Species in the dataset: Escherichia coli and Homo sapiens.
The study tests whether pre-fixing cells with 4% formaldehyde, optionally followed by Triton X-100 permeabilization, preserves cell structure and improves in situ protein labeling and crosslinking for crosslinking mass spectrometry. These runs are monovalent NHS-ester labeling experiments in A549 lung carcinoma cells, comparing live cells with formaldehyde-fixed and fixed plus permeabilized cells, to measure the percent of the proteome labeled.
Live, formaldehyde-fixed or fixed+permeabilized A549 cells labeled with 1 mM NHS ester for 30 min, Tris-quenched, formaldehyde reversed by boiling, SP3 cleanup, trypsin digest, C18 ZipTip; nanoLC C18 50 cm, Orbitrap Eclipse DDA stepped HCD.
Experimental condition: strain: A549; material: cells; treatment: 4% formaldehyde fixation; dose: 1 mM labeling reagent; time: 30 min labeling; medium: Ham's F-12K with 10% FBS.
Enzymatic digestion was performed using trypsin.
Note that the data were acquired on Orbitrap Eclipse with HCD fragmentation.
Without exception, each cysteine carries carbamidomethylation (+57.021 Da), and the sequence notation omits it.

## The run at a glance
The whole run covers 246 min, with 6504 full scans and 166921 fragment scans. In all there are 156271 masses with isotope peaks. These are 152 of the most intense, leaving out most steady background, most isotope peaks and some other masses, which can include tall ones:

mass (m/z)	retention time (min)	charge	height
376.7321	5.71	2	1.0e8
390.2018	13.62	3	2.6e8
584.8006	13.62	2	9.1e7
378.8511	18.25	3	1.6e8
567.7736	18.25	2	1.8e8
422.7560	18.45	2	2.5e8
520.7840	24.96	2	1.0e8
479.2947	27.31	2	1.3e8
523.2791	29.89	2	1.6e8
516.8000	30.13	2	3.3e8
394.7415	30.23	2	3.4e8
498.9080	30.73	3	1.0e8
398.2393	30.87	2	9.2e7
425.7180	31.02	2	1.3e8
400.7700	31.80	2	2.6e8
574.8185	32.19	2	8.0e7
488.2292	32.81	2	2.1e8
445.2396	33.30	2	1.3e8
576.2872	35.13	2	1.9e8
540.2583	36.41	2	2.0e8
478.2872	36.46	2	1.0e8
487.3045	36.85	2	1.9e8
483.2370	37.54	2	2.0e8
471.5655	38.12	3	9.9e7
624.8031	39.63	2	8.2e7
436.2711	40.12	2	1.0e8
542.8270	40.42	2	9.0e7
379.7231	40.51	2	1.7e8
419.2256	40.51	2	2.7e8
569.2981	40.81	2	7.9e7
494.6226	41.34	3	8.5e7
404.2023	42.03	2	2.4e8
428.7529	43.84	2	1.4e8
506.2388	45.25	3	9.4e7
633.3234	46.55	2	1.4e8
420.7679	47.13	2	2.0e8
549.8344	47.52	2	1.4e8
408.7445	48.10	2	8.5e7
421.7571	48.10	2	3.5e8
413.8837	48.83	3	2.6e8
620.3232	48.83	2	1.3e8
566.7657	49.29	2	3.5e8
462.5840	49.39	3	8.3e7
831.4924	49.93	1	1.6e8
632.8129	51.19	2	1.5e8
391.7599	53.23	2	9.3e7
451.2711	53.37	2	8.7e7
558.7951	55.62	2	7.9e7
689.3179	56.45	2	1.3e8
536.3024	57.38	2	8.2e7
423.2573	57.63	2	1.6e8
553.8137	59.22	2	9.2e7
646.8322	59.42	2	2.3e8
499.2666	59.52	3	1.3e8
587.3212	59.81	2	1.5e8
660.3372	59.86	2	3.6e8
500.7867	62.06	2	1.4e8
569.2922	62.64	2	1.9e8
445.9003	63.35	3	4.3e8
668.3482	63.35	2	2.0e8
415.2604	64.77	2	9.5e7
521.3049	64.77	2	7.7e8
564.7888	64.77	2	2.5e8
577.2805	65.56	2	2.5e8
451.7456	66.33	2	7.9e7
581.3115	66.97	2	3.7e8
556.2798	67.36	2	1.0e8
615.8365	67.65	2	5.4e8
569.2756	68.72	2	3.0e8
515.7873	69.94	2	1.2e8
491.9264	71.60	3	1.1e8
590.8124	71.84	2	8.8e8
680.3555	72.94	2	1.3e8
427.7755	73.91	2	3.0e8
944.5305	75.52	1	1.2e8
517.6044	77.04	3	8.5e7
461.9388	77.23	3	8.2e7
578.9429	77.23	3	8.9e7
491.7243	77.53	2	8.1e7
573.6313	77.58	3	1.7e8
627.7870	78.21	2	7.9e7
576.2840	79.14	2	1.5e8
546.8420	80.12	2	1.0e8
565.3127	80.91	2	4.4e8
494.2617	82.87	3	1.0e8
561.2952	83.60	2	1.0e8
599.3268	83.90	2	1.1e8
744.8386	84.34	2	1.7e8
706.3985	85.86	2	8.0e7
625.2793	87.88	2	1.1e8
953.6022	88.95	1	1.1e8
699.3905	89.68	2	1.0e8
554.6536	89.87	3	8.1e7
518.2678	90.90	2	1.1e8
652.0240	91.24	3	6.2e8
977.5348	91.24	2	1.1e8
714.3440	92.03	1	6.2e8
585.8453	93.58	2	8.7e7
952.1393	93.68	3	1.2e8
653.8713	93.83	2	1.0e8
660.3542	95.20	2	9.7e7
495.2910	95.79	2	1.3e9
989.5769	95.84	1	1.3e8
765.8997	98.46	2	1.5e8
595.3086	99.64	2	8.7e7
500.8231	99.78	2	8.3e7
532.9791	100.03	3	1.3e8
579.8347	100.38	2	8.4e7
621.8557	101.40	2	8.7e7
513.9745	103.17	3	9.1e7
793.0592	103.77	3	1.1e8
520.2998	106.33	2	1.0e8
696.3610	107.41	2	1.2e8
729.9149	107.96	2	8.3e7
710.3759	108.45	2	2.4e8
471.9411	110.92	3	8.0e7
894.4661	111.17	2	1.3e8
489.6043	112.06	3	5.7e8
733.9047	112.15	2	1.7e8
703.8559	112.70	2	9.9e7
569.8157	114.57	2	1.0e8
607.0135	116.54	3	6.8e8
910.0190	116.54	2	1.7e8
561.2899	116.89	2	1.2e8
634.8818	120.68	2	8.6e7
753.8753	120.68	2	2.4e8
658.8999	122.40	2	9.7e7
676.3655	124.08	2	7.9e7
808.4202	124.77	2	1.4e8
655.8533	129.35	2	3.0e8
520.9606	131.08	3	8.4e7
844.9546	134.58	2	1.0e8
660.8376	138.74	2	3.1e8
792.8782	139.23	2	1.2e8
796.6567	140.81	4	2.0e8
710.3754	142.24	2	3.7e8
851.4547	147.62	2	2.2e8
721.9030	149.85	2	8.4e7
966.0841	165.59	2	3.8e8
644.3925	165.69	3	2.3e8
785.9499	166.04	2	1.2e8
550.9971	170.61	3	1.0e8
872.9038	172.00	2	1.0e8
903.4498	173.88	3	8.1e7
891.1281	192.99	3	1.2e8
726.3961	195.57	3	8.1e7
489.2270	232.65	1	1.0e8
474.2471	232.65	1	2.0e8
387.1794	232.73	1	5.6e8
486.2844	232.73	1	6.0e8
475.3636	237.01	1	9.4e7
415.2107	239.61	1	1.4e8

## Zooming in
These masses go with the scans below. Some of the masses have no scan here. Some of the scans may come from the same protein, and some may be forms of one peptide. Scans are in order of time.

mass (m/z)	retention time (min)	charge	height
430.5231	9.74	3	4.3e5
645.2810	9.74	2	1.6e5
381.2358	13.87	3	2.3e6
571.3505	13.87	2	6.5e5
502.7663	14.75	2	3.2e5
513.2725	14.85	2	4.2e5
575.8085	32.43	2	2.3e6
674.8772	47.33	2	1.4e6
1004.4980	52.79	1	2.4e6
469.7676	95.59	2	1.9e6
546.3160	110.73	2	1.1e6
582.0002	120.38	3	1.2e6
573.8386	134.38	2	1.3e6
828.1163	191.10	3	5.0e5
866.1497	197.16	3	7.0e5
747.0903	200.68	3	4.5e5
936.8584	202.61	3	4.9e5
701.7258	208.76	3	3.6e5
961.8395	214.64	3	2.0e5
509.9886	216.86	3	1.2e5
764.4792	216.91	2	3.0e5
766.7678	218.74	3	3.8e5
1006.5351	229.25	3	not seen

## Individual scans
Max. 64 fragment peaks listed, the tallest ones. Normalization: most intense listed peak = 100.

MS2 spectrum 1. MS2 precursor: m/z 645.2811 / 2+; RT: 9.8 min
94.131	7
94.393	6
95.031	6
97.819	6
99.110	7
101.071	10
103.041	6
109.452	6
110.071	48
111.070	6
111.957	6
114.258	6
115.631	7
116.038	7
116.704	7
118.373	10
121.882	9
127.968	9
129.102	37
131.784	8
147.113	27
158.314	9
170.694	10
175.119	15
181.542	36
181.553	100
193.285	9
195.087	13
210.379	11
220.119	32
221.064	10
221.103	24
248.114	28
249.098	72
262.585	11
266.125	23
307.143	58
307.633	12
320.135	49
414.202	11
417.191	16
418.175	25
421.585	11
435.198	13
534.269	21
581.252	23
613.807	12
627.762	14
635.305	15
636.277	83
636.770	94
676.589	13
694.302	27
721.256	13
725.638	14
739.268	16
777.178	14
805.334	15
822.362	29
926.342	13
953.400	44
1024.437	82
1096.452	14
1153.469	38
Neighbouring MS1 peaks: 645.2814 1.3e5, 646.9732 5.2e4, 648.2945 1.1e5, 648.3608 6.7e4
Annotated peaks:
y1 +K	147.113
y2 +C	307.143
y3 +Q	435.198
y4 +V	534.269
y5 +C	694.302
y6 +Q	822.362
y7 +M	953.400
y8 +A	1024.437
y9(2+) +H	581.252
b2 +QH	266.125
y1-18	129.102
y3-18	417.191
y3-17	418.175
y6-17	805.334
b2-18	248.114
b2-17	249.098
b3-17	320.135
b6-17	739.268
a1	101.071
parent-18(2+)	636.277
parent-17(2+)	636.770
Imm-H	110.071
Assignment: QHAMQCVQCK
Posterior probability: 99%
Protein: Four and a half LIM domains protein 2 (FHL2, Q14192)

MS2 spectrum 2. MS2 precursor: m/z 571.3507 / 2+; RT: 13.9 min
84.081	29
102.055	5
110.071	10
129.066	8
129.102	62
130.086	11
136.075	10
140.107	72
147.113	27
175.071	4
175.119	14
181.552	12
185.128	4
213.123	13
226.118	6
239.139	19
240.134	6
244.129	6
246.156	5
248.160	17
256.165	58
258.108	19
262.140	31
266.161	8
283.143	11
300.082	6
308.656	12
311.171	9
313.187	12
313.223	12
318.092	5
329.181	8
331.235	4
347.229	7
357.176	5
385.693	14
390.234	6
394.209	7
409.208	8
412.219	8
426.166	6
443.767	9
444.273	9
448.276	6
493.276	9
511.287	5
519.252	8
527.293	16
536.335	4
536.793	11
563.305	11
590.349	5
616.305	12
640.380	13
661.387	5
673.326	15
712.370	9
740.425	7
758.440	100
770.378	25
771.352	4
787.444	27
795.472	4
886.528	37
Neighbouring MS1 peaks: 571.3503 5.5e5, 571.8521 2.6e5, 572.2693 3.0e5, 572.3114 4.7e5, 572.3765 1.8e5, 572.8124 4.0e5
Annotated peaks:
y1 +K	147.113
y2 +T	248.160
y3 +V	347.229
y7	758.440
b3 +AKL	313.223
b8	795.472
y1-18	129.102
y1-17	130.086
y7-18	740.425
Imm-K-17	84.081
Assignment: AKLANPSIVTK
Posterior probability: 90%
Protein: DNA polymerase zeta catalytic subunit (REV3L, O60673)
Likely co-fragmented peptide: GPHHLDNSSPGPGSEAR/3 at m/z 572.27, with y1 175.119, y2 246.156, y5 519.252, y6 616.305, y7 673.326, y8 770.378, b7 771.352

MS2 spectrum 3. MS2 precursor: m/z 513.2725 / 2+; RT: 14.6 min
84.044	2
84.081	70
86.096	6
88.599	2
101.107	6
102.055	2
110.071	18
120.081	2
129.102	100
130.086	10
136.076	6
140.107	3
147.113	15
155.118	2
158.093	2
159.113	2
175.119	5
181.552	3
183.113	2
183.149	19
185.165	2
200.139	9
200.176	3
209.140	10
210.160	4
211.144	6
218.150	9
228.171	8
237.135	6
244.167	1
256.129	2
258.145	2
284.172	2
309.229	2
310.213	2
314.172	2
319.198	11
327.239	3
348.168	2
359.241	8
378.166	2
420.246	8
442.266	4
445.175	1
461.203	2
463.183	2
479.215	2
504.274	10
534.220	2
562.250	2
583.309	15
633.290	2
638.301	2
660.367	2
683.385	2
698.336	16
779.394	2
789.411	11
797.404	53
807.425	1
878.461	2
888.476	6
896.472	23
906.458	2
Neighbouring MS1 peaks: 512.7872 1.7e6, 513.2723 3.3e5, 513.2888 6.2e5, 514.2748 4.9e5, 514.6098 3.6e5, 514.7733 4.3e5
Annotated peaks:
y1 +R	175.119
y2 +K[Propionyl]	359.241
y5 +SVD	660.367
y6 +E	789.411
y7 +V	888.476
b2 +HV	237.135
y1-17	158.093
b3-18	348.168
a2	209.140
Imm-E-18	84.044
Imm-E	102.055
Imm-H	110.071
Assignment: HVESVDK[Propionyl]R
Posterior probability: 40%
Protein: Protein scribble homolog (SCRIB, Q14160), if the peptide is right

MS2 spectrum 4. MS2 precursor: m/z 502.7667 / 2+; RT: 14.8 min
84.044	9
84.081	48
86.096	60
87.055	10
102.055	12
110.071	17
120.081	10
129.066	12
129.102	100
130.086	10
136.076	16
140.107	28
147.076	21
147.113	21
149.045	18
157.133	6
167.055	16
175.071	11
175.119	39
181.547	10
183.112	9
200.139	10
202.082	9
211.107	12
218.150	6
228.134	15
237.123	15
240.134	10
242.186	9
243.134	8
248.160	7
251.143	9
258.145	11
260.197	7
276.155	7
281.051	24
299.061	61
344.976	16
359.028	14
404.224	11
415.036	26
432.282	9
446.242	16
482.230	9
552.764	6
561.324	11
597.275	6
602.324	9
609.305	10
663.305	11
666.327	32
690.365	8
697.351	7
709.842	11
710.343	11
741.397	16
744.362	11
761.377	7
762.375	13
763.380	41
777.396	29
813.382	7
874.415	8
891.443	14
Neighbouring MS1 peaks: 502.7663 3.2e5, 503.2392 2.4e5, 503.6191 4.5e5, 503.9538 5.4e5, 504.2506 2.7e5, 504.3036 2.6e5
Annotated peaks:
y1 +K	147.113
y2 +T	248.160
y3 +K[Propionyl]	432.282
y4 +E	561.324
y5 +E	690.365
y6 +S	777.396
y7 +N	891.443
b2 +LN	228.134
y1-18	129.102
y1-17	130.086
y7-17	874.415
b2-17	211.107
a2	200.139
Imm-E-18	84.044
Imm-K-17	84.081
Imm-L/I	86.096
Imm-N	87.055
Imm-E	102.055
Assignment: LNSEEK[Propionyl]TK
Posterior probability: 90%
Protein: Vacuole membrane protein 1 (VMP1, Q96GC9)

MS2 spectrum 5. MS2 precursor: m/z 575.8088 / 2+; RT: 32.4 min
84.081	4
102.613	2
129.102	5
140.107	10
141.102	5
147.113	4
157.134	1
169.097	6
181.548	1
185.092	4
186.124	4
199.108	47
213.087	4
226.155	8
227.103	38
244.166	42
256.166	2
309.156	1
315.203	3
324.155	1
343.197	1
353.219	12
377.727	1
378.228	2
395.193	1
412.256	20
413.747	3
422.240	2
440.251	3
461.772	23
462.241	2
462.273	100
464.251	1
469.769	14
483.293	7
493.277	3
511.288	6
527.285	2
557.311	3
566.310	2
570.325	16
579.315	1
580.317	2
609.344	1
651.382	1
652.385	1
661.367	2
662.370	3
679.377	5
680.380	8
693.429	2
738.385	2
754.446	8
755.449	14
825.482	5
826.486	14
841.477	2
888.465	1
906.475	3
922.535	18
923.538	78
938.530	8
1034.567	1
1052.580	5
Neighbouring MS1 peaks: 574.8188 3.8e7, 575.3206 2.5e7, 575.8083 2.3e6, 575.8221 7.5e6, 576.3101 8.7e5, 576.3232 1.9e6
Annotated peaks:
y1 +K	147.113
y2 +P	244.166
y3 +A	315.203
y4 +P	412.256
y5 +A	483.293
y6 +S	570.325
y10(2+)	527.285
b2 +PE	227.103
b3 +P	324.155
y1-18	129.102
y2-18	226.155
a2	199.108
Imm-K-17	84.081
Assignment: PEPSK[Acetyl]SAPAPK
Posterior probability: 85%
Alternatives: [Acetyl]-PEPSKSAPAPK 10%
Protein: Histone H2B type 1-N (H2BC15, Q99877) (or a close relative)

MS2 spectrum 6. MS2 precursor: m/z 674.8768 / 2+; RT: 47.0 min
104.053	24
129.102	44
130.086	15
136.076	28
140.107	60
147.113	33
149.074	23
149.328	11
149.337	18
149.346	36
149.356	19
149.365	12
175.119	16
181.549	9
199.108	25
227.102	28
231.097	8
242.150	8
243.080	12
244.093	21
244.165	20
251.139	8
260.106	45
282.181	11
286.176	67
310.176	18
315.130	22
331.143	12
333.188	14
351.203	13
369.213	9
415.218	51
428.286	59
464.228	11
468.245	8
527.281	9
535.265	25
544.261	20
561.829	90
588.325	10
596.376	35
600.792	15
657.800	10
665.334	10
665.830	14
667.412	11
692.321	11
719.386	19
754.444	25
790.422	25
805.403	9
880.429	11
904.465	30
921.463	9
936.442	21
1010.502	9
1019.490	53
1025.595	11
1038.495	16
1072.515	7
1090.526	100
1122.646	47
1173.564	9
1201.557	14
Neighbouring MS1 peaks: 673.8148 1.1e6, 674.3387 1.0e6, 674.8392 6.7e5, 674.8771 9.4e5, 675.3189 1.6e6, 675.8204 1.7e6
Annotated peaks:
y1 +K	147.113
y3 +PK[Propionyl]	428.286
y5 +PA	596.376
y6 +A	667.412
y7 +S	754.444
y9 +SK[Propionyl]	1025.595
y10 +P	1122.646
y10(2+)	561.829
b2 +PE	227.102
b9	921.463
y1-18	129.102
y1-17	130.086
y7-17(2+)	369.213
a2	199.108
int PSK[Propionyl]SA	527.281
Assignment: PEPSK[Propionyl]SAPAPK[Propionyl]K
Posterior probability: 85%
Protein: Histone H2B type 1-N (H2BC15, Q99877) (or a close relative)

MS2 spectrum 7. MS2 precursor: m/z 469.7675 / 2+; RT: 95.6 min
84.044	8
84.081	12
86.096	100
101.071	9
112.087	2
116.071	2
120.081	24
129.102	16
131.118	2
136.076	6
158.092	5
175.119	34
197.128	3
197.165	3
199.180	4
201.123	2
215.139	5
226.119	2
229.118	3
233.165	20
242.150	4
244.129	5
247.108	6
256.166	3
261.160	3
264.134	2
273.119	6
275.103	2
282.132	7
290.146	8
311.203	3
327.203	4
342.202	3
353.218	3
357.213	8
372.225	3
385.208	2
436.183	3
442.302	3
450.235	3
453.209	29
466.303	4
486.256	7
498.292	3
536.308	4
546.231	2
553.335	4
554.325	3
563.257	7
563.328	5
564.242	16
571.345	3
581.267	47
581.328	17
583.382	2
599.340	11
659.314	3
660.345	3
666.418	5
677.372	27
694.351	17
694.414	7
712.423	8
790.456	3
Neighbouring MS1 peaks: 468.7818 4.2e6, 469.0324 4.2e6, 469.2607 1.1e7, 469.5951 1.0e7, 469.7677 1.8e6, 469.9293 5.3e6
Annotated peaks:
y1 +R	175.119
y4 +FQL	563.328
y5 +N	677.372
y6 +I	790.456
b2 +FI	261.160
y1-17	158.092
y5-17	660.345
a2	233.165
Imm-Q-17	84.044
Imm-L/I	86.096
Imm-Q	101.071
Imm-R-17	112.087
Imm-F	120.081
Assignment: FINFQLR as its M+1 isotope
Posterior probability: 35%

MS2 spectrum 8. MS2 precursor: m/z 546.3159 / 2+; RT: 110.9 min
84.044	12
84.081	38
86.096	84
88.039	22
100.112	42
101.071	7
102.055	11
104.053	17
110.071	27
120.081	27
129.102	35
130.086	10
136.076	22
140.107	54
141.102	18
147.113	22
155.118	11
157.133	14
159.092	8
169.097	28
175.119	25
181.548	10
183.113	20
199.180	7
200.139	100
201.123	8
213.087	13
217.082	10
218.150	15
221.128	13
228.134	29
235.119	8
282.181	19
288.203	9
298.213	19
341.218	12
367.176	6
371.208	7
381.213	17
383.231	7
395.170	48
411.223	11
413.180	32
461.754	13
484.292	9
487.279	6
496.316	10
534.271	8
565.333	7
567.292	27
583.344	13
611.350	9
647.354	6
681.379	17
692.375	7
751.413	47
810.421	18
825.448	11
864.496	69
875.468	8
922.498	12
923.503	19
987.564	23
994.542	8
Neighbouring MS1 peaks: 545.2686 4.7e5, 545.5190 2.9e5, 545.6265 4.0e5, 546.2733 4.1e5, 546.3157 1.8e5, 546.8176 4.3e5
Annotated peaks:
y1 +K	147.113
y2 +A	218.150
y3 +Y	381.213
y4 +W	567.292
y5 +K[Propionyl]	751.413
y6 +L	864.496
b2 +NL	228.134
b3 +L	341.218
y1-18	129.102
y1-17	130.086
y2-17	201.123
a2	200.139
int LK[Propionyl]W	484.292
int K[Propionyl]WY	534.271
int LK[Propionyl]WY	647.354
Imm-K-17	84.081
Imm-L/I	86.096
Imm-Y	136.076
Imm-W	159.092
Assignment: NLLK[Propionyl]WYAK
Posterior probability: 90%
Protein: Sigma intracellular receptor 2 (TMEM97, Q5BJF2)

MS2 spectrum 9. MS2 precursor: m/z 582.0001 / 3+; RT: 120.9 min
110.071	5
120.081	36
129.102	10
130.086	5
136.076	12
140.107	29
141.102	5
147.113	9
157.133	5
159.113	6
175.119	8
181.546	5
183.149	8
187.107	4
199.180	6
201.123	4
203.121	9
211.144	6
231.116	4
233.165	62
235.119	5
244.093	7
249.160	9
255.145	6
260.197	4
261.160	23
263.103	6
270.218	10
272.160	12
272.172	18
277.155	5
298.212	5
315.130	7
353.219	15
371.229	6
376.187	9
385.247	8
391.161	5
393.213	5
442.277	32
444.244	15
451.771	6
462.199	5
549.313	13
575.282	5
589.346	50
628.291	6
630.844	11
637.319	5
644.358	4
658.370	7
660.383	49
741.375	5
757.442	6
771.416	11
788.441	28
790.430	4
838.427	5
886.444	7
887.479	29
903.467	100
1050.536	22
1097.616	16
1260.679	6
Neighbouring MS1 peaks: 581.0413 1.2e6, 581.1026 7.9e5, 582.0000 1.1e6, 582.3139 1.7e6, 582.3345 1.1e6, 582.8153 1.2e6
Annotated peaks:
y1 +K	147.113
y2 +I	260.197
y6	790.430
y7 +P	887.479
y7(2+)	444.244
y9 +PL	1097.616
y9(2+)	549.313
y10 +Y	1260.679
y10(2+)	630.844
b2 +VS	187.107
b3 +K[Propionyl]	371.229
y1-18	129.102
y1-17	130.086
b3-18	353.219
a2	159.113
Imm-H	110.071
Imm-Y	136.076
Assignment: VSK[Propionyl]IYPLPHMYVIK
Posterior probability: 90%
Protein: Succinate dehydrogenase [ubiquinone] iron-sulfur subunit, mitochondrial (SDHB, P21912)

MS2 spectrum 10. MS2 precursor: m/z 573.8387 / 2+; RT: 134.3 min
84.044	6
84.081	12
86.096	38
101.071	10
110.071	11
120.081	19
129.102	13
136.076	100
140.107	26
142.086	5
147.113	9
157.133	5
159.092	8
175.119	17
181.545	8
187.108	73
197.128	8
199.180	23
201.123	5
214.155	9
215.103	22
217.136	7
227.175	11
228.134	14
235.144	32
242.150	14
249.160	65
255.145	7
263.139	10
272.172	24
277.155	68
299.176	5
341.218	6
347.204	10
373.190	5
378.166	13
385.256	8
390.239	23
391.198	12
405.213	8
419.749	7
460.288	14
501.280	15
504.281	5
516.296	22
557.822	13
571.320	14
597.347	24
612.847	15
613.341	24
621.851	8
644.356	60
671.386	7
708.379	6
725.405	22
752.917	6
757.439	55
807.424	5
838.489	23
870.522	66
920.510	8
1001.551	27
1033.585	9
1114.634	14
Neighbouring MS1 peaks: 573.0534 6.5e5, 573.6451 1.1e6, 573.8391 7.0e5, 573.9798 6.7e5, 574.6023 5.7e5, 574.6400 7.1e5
Annotated peaks:
y1 +R	175.119
y2 +P	272.172
y3 +I	385.256
y4 +M	516.296
y5 +Q	644.356
y6 +I	757.439
y7 +L	870.522
y8 +Y	1033.585
b2 +LY	277.155
b3 +L	390.239
y2-17	255.145
a2	249.160
int LI-28	199.180
int IQ-28	214.155
int LI	227.175
int IQ	242.150
int IQM	373.190
Imm-Q-17	84.044
Imm-L/I	86.096
Imm-Q	101.071
Imm-Y	136.076
Assignment: LYLIQMIPR
Posterior probability: 99%
Protein: Dimethyladenosine transferase 2, mitochondrial (TFB2M, Q9H5Q4)
Likely co-fragmented peptide: DVYVQLYLQHLTAR/3 at m/z 573.65, with b2 215.103, y3 347.204, b3 378.166, y4 460.288, y5 597.347, y6 725.405, y7 838.489, y8 1001.551, y9 1114.634

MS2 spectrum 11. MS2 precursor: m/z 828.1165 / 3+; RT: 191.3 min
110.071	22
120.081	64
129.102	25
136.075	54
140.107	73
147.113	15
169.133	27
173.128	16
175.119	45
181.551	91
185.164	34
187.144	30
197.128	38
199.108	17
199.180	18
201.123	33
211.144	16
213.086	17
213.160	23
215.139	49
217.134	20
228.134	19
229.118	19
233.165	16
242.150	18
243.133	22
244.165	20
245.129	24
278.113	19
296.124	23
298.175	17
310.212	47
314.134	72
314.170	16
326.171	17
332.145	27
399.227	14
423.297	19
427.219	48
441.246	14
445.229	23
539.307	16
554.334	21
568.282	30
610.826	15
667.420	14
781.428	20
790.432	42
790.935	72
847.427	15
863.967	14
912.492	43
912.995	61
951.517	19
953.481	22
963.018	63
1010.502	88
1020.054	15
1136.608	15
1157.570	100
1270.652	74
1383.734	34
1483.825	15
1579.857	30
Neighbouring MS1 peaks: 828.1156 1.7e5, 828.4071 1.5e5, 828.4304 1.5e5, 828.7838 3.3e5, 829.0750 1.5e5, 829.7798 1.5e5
Annotated peaks:
y1 +R	175.119
y4 +VQH	539.307
y6 +IE	781.428
y8 +GD	953.481
y9 +G	1010.502
y10 +F	1157.570
y11 +L	1270.652
y12 +L	1383.734
y14 +PV	1579.857
y14(2+)	790.432
y15(2+) +F	863.967
y16(2+) +P	912.492
y17(2+) +T	963.018
b3 +ETT	332.145
b4 +L	445.229
b2-18	213.086
b3-18	314.134
b4-18	427.219
int PV-28	169.133
int VL-28	185.164
int TL-28	187.144
int PV	197.128
int TP	199.108
int DI-28	201.123
int VL	213.160
int TL	215.139
int PF-28	217.134
int VQ	228.134
int DI	229.118
int IE	243.133
int PF	245.129
int PVL	310.212
int PVLL	423.297
int PFPV	441.246
int PFPVL	554.334
int PFPVLL	667.420
Imm-H	110.071
Imm-F	120.081
y14(2+) isotope	790.935
y16(2+) isotope	912.995
Assignment: ETTLITPFPVLLFGGDIEVQHR
Posterior probability: 99%
Protein: ATP-dependent RNA helicase DHX29 (DHX29, Q7Z478)

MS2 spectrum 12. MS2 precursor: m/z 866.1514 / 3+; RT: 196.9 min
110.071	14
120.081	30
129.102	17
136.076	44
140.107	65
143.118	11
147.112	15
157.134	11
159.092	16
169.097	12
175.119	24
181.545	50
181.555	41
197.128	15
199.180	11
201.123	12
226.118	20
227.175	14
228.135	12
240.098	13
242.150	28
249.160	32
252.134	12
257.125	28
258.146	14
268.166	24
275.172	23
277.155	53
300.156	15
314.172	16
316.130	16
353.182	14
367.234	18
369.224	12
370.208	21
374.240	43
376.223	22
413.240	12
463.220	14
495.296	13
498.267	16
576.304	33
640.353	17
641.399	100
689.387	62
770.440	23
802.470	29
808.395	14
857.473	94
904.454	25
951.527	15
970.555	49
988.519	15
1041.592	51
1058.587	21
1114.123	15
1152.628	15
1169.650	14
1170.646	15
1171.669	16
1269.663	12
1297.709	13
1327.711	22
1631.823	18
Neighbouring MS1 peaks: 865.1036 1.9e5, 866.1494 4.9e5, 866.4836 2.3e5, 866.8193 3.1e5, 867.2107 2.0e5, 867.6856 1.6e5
Annotated peaks:
y1 +K	147.112
y2 +Q	275.172
y3 +V	374.240
y6 +PAV	641.399
y7 +E	770.440
y8 +S	857.473
y9 +L	970.555
y10 +A	1041.592
y11 +Q	1169.650
y12 +Q	1297.709
b2 +IY	277.155
b3 +V	376.223
b5 +AE	576.304
b6 +L	689.387
b7 +I	802.470
b9 +QQ	1058.587
b10 +L	1171.669
y1-18	129.102
y2-17	258.146
y11-17	1152.628
y12-18(2+)	640.353
a2	249.160
int PA	169.097
int LI-28	199.180
int LS	201.123
int LI	227.175
int VQ	228.135
int IQ	242.150
int QQ	257.125
int PAV	268.166
int VAE	300.156
int AEL	314.172
int PAVV	367.234
int IQQ	370.208
int VAEL	413.240
int YVAE	463.220
int PAVVQ	495.296
int QQLQ	498.267
Imm-Y	136.076
y11 isotope	1170.646
Assignment: IYVAELIQQLQQQALSEPAVVQK
Posterior probability: 99%
Protein: Large ribosomal subunit protein bL28m (MRPL28, Q13084)

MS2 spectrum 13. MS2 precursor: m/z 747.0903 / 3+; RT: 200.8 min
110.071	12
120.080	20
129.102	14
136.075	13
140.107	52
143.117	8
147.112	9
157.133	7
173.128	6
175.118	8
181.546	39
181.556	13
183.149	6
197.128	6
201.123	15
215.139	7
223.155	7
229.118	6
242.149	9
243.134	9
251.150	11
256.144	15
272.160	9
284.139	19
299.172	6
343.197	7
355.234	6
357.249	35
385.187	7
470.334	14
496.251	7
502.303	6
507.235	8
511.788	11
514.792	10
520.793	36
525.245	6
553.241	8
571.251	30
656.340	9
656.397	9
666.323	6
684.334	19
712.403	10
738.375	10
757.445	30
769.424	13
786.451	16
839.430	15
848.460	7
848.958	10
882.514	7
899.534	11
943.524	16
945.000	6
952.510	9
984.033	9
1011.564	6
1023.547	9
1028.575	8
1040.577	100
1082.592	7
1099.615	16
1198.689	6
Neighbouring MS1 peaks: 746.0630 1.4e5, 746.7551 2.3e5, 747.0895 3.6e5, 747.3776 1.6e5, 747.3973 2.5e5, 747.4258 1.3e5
Annotated peaks:
y1 +K	147.112
y3 +PL	357.249
y4 +I	470.334
y6 +AD	656.397
y7 +T	757.445
y8 +W	943.524
y9 +P	1040.577
y9(2+)	520.793
b4	502.303
b7 +NLG	786.451
b8 +I	899.534
b9 +E	1028.575
b9(2+)	514.792
b10 +A	1099.615
b11 +V	1198.689
y1-18	129.102
y9-17	1023.547
y9-18(2+)	511.788
b6-17	712.403
b7-17	769.424
b8-17	882.514
b10-17	1082.592
a2	143.117
int VP	197.128
int DI-28	201.123
int IE-28	215.139
int DI	229.118
int IE	243.134
int PW-28	256.144
int PW	284.139
int K[Propionyl]N	299.172
int PWT	385.187
int PWTAD	571.251
int PWTADI	684.334
Imm-F	120.080
Assignment: GLFK[Propionyl]NLGIEAVPWTADIPLK as its M+1 isotope
Posterior probability: 90%
Protein: Dimethyladenosine transferase 2, mitochondrial (TFB2M, Q9H5Q4)

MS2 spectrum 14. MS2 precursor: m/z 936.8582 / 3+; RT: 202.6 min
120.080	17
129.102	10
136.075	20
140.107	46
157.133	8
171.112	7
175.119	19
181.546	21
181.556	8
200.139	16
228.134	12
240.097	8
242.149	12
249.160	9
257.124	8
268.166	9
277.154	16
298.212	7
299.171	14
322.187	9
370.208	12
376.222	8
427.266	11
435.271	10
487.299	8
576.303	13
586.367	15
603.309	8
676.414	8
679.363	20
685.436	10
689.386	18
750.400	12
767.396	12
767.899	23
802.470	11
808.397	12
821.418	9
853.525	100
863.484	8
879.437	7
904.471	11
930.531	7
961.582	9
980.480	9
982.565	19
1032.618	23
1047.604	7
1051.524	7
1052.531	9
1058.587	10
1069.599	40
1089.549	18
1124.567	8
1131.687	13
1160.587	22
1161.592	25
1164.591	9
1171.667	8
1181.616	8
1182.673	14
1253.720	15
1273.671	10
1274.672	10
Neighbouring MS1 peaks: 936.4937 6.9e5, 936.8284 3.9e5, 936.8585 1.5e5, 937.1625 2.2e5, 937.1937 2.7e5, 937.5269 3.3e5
Compared with scan 12, this peptide measures about 212.12 Da heavier. Recurring here: that scan's b2, b3, b5, b6, b7, b9 and b10. Shifted by that mass: scan 12's y2 to 487.299 (y3 here), y3 to 586.367 (y4 here), y6 to 853.525 (y7 here), y7 to 982.565 (y8 here), y8 to 1069.599 (y9 here).
Annotated peaks:
y1 +R	175.119
y3 +QK[Propionyl]	487.299
y4 +V	586.367
y5 +V	685.436
y7 +PA	853.525
y7(2+)	427.266
y8 +E	982.565
y9 +S	1069.599
y10 +L	1182.673
y11 +A	1253.720
b2 +IY	277.154
b3 +V	376.222
b5 +AE	576.303
b6 +L	689.386
b7 +I	802.470
b8 +Q	930.531
b9 +Q	1058.587
b10 +L	1171.667
a2	249.160
int VA	171.112
int VQ-28	200.139
int VQ	228.134
int IQ	242.149
int QQ	257.124
int PAV	268.166
int IQQ	370.208
Imm-Y	136.075
Assignment: IYVAELIQQLQQQALSEPAVVQK[Propionyl]R
Posterior probability: 90%
Protein: Large ribosomal subunit protein bL28m (MRPL28, Q13084)

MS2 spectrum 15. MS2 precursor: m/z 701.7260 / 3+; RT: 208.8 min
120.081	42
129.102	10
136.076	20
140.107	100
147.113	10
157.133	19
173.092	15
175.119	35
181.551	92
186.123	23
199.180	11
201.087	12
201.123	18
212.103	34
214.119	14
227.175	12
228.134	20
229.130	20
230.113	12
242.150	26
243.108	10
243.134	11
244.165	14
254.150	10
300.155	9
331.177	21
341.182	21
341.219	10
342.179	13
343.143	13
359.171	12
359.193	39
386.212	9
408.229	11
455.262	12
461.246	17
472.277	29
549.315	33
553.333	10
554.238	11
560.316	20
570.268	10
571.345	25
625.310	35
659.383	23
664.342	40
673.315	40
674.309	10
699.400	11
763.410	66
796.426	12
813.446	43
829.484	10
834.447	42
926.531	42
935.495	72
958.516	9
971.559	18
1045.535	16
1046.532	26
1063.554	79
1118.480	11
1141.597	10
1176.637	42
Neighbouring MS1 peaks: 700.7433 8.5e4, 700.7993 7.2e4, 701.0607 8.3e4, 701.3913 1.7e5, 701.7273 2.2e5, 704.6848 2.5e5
Annotated peaks:
y1 +R	175.119
y4 +QFV	549.315
y5 +D	664.342
y6 +V	763.410
y7 +A	834.447
y8 +T	935.495
y9 +Q	1063.554
y10 +I	1176.637
b3 +SSK[Propionyl]	359.193
b4 +L	472.277
b5 +V	571.345
b6 +Q	699.400
b7 +N	813.446
b8 +I	926.531
y9-18	1045.535
y9-17	1046.532
b3-18	341.182
b5-18	553.333
b7-17	796.426
int TA	173.092
int II-28	199.180
int QT-18	212.103
int II	227.175
int VQ	228.134
int QT	230.113
int IQ	242.150
int QN	243.108
int LVQ	341.219
int VQN	342.179
int LVQN	455.262
Imm-F	120.081
Assignment: SSK[Propionyl]LVQNIIQTAVDQFVR as its M+1 isotope
Posterior probability: 90%
Protein: A-kinase anchor protein 12 (AKAP12, Q02952)

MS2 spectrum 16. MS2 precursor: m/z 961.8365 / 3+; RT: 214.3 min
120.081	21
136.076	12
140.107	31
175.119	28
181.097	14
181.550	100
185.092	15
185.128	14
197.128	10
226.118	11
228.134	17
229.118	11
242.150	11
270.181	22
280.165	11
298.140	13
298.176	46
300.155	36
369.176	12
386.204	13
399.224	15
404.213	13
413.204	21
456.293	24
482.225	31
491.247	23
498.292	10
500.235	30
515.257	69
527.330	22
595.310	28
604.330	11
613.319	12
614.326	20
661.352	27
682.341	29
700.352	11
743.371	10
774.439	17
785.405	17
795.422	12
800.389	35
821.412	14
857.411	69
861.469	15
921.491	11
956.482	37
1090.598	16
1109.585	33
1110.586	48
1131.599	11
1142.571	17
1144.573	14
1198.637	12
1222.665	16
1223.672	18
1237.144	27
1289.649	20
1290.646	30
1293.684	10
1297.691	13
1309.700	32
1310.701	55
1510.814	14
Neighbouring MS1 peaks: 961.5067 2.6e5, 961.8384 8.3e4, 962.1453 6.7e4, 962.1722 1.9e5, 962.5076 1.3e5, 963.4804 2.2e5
Annotated peaks:
y1 +R	175.119
y4 +PQD	515.257
y5 +V	614.326
y6 +E	743.371
y7 +G	800.389
y8 +G	857.411
y9 +V	956.482
b3 +VIG	270.181
b4 +E	399.224
b11	1142.571
b12 +F	1289.649
int PTV-18	280.165
int PTV	298.176
int IGE	300.155
Imm-F	120.081
b12 isotope	1290.646
Assignment: VIGEPTSLMDVFPTVVQLVGGEVPQDR as its M+1 isotope
Posterior probability: 75%
Alternatives: VIGEPTSLMDVFPTVVR[Deamidated]LAGGEVPQDR 15%

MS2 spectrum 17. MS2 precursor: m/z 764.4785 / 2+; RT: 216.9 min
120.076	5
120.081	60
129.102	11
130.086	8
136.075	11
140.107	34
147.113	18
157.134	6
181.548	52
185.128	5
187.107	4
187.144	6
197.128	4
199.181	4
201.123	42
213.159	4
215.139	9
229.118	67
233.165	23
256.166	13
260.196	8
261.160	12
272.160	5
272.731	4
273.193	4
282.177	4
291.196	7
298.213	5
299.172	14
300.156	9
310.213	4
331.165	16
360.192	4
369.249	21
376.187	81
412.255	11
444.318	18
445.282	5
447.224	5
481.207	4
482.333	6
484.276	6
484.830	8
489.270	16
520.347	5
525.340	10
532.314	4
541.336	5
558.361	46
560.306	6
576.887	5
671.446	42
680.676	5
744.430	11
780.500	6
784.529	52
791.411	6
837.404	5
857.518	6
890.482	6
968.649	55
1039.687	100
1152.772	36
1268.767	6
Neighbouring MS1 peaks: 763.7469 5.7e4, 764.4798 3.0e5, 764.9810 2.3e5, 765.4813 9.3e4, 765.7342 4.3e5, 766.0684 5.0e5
Annotated peaks:
y1 +K	147.113
y2 +L	260.196
y3 +K[Propionyl]	444.318
y4 +N	558.361
y5 +L	671.446
y6 +L	784.529
y7 +K[Propionyl]	968.649
y7(2+)	484.830
y8 +A	1039.687
y8(2+)	520.347
y9 +I	1152.772
y9(2+)	576.887
b2 +DL	229.118
b3 +F	376.187
b4 +I	489.270
b5 +A	560.306
b6 +K[Propionyl]	744.430
b7 +L	857.518
b10 +LNK[Propionyl]	1268.767
y1-18	129.102
y1-17	130.086
y4-17	541.336
a2	201.123
a5	532.314
int IA-28	157.134
int IA	185.128
int LF-28	233.165
int AK[Propionyl]	256.166
int LF	261.160
int K[Propionyl]L	298.213
int NK[Propionyl]	299.172
int IAK[Propionyl]	369.249
int LNK[Propionyl]	412.255
int LFIA	445.282
int IAK[Propionyl]L	482.333
int K[Propionyl]LLN	525.340
Imm-F	120.081
Assignment: DLFIAK[Propionyl]LLNK[Propionyl]LK
Posterior probability: 90%
Protein: ATP-dependent RNA helicase DHX29 (DHX29, Q7Z478)

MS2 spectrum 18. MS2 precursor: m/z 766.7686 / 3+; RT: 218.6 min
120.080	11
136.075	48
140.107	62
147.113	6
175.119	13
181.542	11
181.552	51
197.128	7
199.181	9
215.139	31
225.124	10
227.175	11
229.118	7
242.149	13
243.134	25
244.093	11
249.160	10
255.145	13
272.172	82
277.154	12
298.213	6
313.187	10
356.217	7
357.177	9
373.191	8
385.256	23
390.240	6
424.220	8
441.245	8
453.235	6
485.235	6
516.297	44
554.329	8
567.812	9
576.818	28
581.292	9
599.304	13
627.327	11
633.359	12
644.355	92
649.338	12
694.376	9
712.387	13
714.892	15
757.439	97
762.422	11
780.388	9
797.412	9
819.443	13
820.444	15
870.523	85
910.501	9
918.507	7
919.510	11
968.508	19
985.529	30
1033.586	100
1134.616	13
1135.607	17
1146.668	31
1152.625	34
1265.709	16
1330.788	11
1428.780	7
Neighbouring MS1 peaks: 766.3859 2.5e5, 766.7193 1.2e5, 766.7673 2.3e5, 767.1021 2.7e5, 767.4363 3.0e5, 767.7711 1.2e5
Relative to scan 10, the neutral mass is about 1151.62 Da heavier. Recurring here: that scan's y1, y2, y3, y4, y5, y6, y7 and y8. Moved by the same mass: that scan's b2 to 1428.780 (b11 here).
Annotated peaks:
y1 +R	175.119
y2 +P	272.172
y3 +I	385.256
y4 +M	516.297
y5 +Q	644.355
y6 +I	757.439
y7 +L	870.523
y8 +Y	1033.586
y9 +L	1146.668
y10 +K[Propionyl]	1330.788
b2 +EL	243.134
b3 +L	356.217
b5 +DQ	599.304
b6 +L	712.387
b8 +QQ	968.508
b9 +K[Propionyl]	1152.625
b9(2+)	576.818
b10 +L	1265.709
b10(2+)	633.359
b11 +Y	1428.780
b11(2+)	714.892
y2-17	255.145
y5-17	627.327
b2-18	225.124
b4-18	453.235
b5-18	581.292
b6-18	694.376
b9-18	1134.616
b9-17	1135.607
b9-18(2+)	567.812
b12-18(2+)	762.422
a2	215.139
int LL-28	199.181
int LL	227.175
int LD	229.118
int QL	242.149
int DQ	244.093
int LY-28	249.160
int LY	277.154
int K[Propionyl]L	298.213
int QK[Propionyl]	313.187
int LDQ	357.177
int IQM	373.191
int LYL	390.240
int QQK[Propionyl]	441.245
int DQLQ	485.235
int LQQK[Propionyl]	554.329
Imm-Y	136.075
Assignment: ELLDQLQQK[Propionyl]LYLIQMIPR
Posterior probability: 90%
Protein: Dimethyladenosine transferase 2, mitochondrial (TFB2M, Q9H5Q4)

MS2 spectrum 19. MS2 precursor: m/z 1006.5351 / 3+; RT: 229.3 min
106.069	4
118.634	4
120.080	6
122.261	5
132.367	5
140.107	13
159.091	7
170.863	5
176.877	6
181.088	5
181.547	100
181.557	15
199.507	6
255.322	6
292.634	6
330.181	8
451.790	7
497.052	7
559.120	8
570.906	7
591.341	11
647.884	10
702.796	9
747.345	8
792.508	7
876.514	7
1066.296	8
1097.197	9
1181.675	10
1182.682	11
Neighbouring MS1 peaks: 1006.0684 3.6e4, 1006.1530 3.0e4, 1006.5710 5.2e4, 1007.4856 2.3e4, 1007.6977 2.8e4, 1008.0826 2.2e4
Annotated peaks:
y11	1181.675
y11(2+)	591.341
y12(2+) +L	647.884
y11 isotope	1182.682
Assignment: DSILNPSDKEEVPTPTLGSITIPRPQGR
Posterior probability: 60%
Protein: DENN domain-containing protein 1A (DENND1A, Q8TEH3), if the peptide is right

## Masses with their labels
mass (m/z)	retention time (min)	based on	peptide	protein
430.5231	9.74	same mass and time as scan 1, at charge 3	QHAMQCVQCK	FHL2
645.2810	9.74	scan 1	QHAMQCVQCK	FHL2
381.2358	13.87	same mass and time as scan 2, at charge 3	AKLANPSIVTK	REV3L
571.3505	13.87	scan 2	AKLANPSIVTK	REV3L
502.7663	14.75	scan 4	LNSEEK[Propionyl]TK	VMP1
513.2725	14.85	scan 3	HVESVDK[Propionyl]R (only a guess)	SCRIB, if the peptide is right
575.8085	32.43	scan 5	PEPSK[Acetyl]SAPAPK (site uncertain)	H2BC15 (or a close relative)
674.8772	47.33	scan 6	PEPSK[Propionyl]SAPAPK[Propionyl]K	H2BC15 (or a close relative)
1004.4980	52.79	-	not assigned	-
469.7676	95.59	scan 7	FINFQLR as its M+1 isotope (only a guess)	-
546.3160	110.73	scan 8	NLLK[Propionyl]WYAK	TMEM97
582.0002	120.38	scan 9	VSK[Propionyl]IYPLPHMYVIK	SDHB
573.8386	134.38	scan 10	LYLIQMIPR	TFB2M
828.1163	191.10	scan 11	ETTLITPFPVLLFGGDIEVQHR	DHX29
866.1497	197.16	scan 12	IYVAELIQQLQQQALSEPAVVQK	MRPL28
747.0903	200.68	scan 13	GLFK[Propionyl]NLGIEAVPWTADIPLK as its M+1 isotope	TFB2M
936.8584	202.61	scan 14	IYVAELIQQLQQQALSEPAVVQK[Propionyl]R	MRPL28
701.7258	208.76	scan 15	SSK[Propionyl]LVQNIIQTAVDQFVR as its M+1 isotope	AKAP12
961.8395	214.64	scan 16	VIGEPTSLMDVFPTVVQLVGGEVPQDR as its M+1 isotope (uncertain)	-
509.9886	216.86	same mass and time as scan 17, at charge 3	DLFIAK[Propionyl]LLNK[Propionyl]LK	DHX29
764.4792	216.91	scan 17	DLFIAK[Propionyl]LLNK[Propionyl]LK	DHX29
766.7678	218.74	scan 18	ELLDQLQQK[Propionyl]LYLIQMIPR	TFB2M
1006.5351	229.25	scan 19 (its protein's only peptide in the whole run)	DSILNPSDKEEVPTPTLGSITIPRPQGR (uncertain)	DENND1A, if the peptide is right (rests on one peptide)

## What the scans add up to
- Scans 5 and 6: 2 peptides of Histone H2B type 1-N (H2BC15, Q99877). These scans cover residues 2-13 of its 126 residues. Each could also come from a close relative.
- Scans 10, 13 and 18: 3 peptides of Dimethyladenosine transferase 2, mitochondrial (TFB2M, Q9H5Q4). These scans cover residues 171-190 and 287-304 of its 396 residues.
- Scans 11 and 17: 2 peptides of ATP-dependent RNA helicase DHX29 (DHX29, Q7Z478). These scans cover residues 489-500 and 1286-1307 of its 1369 residues.
- Scans 12 and 14: 2 peptides of Large ribosomal subunit protein bL28m (MRPL28, Q13084). These scans cover residues 229-252 of its 256 residues.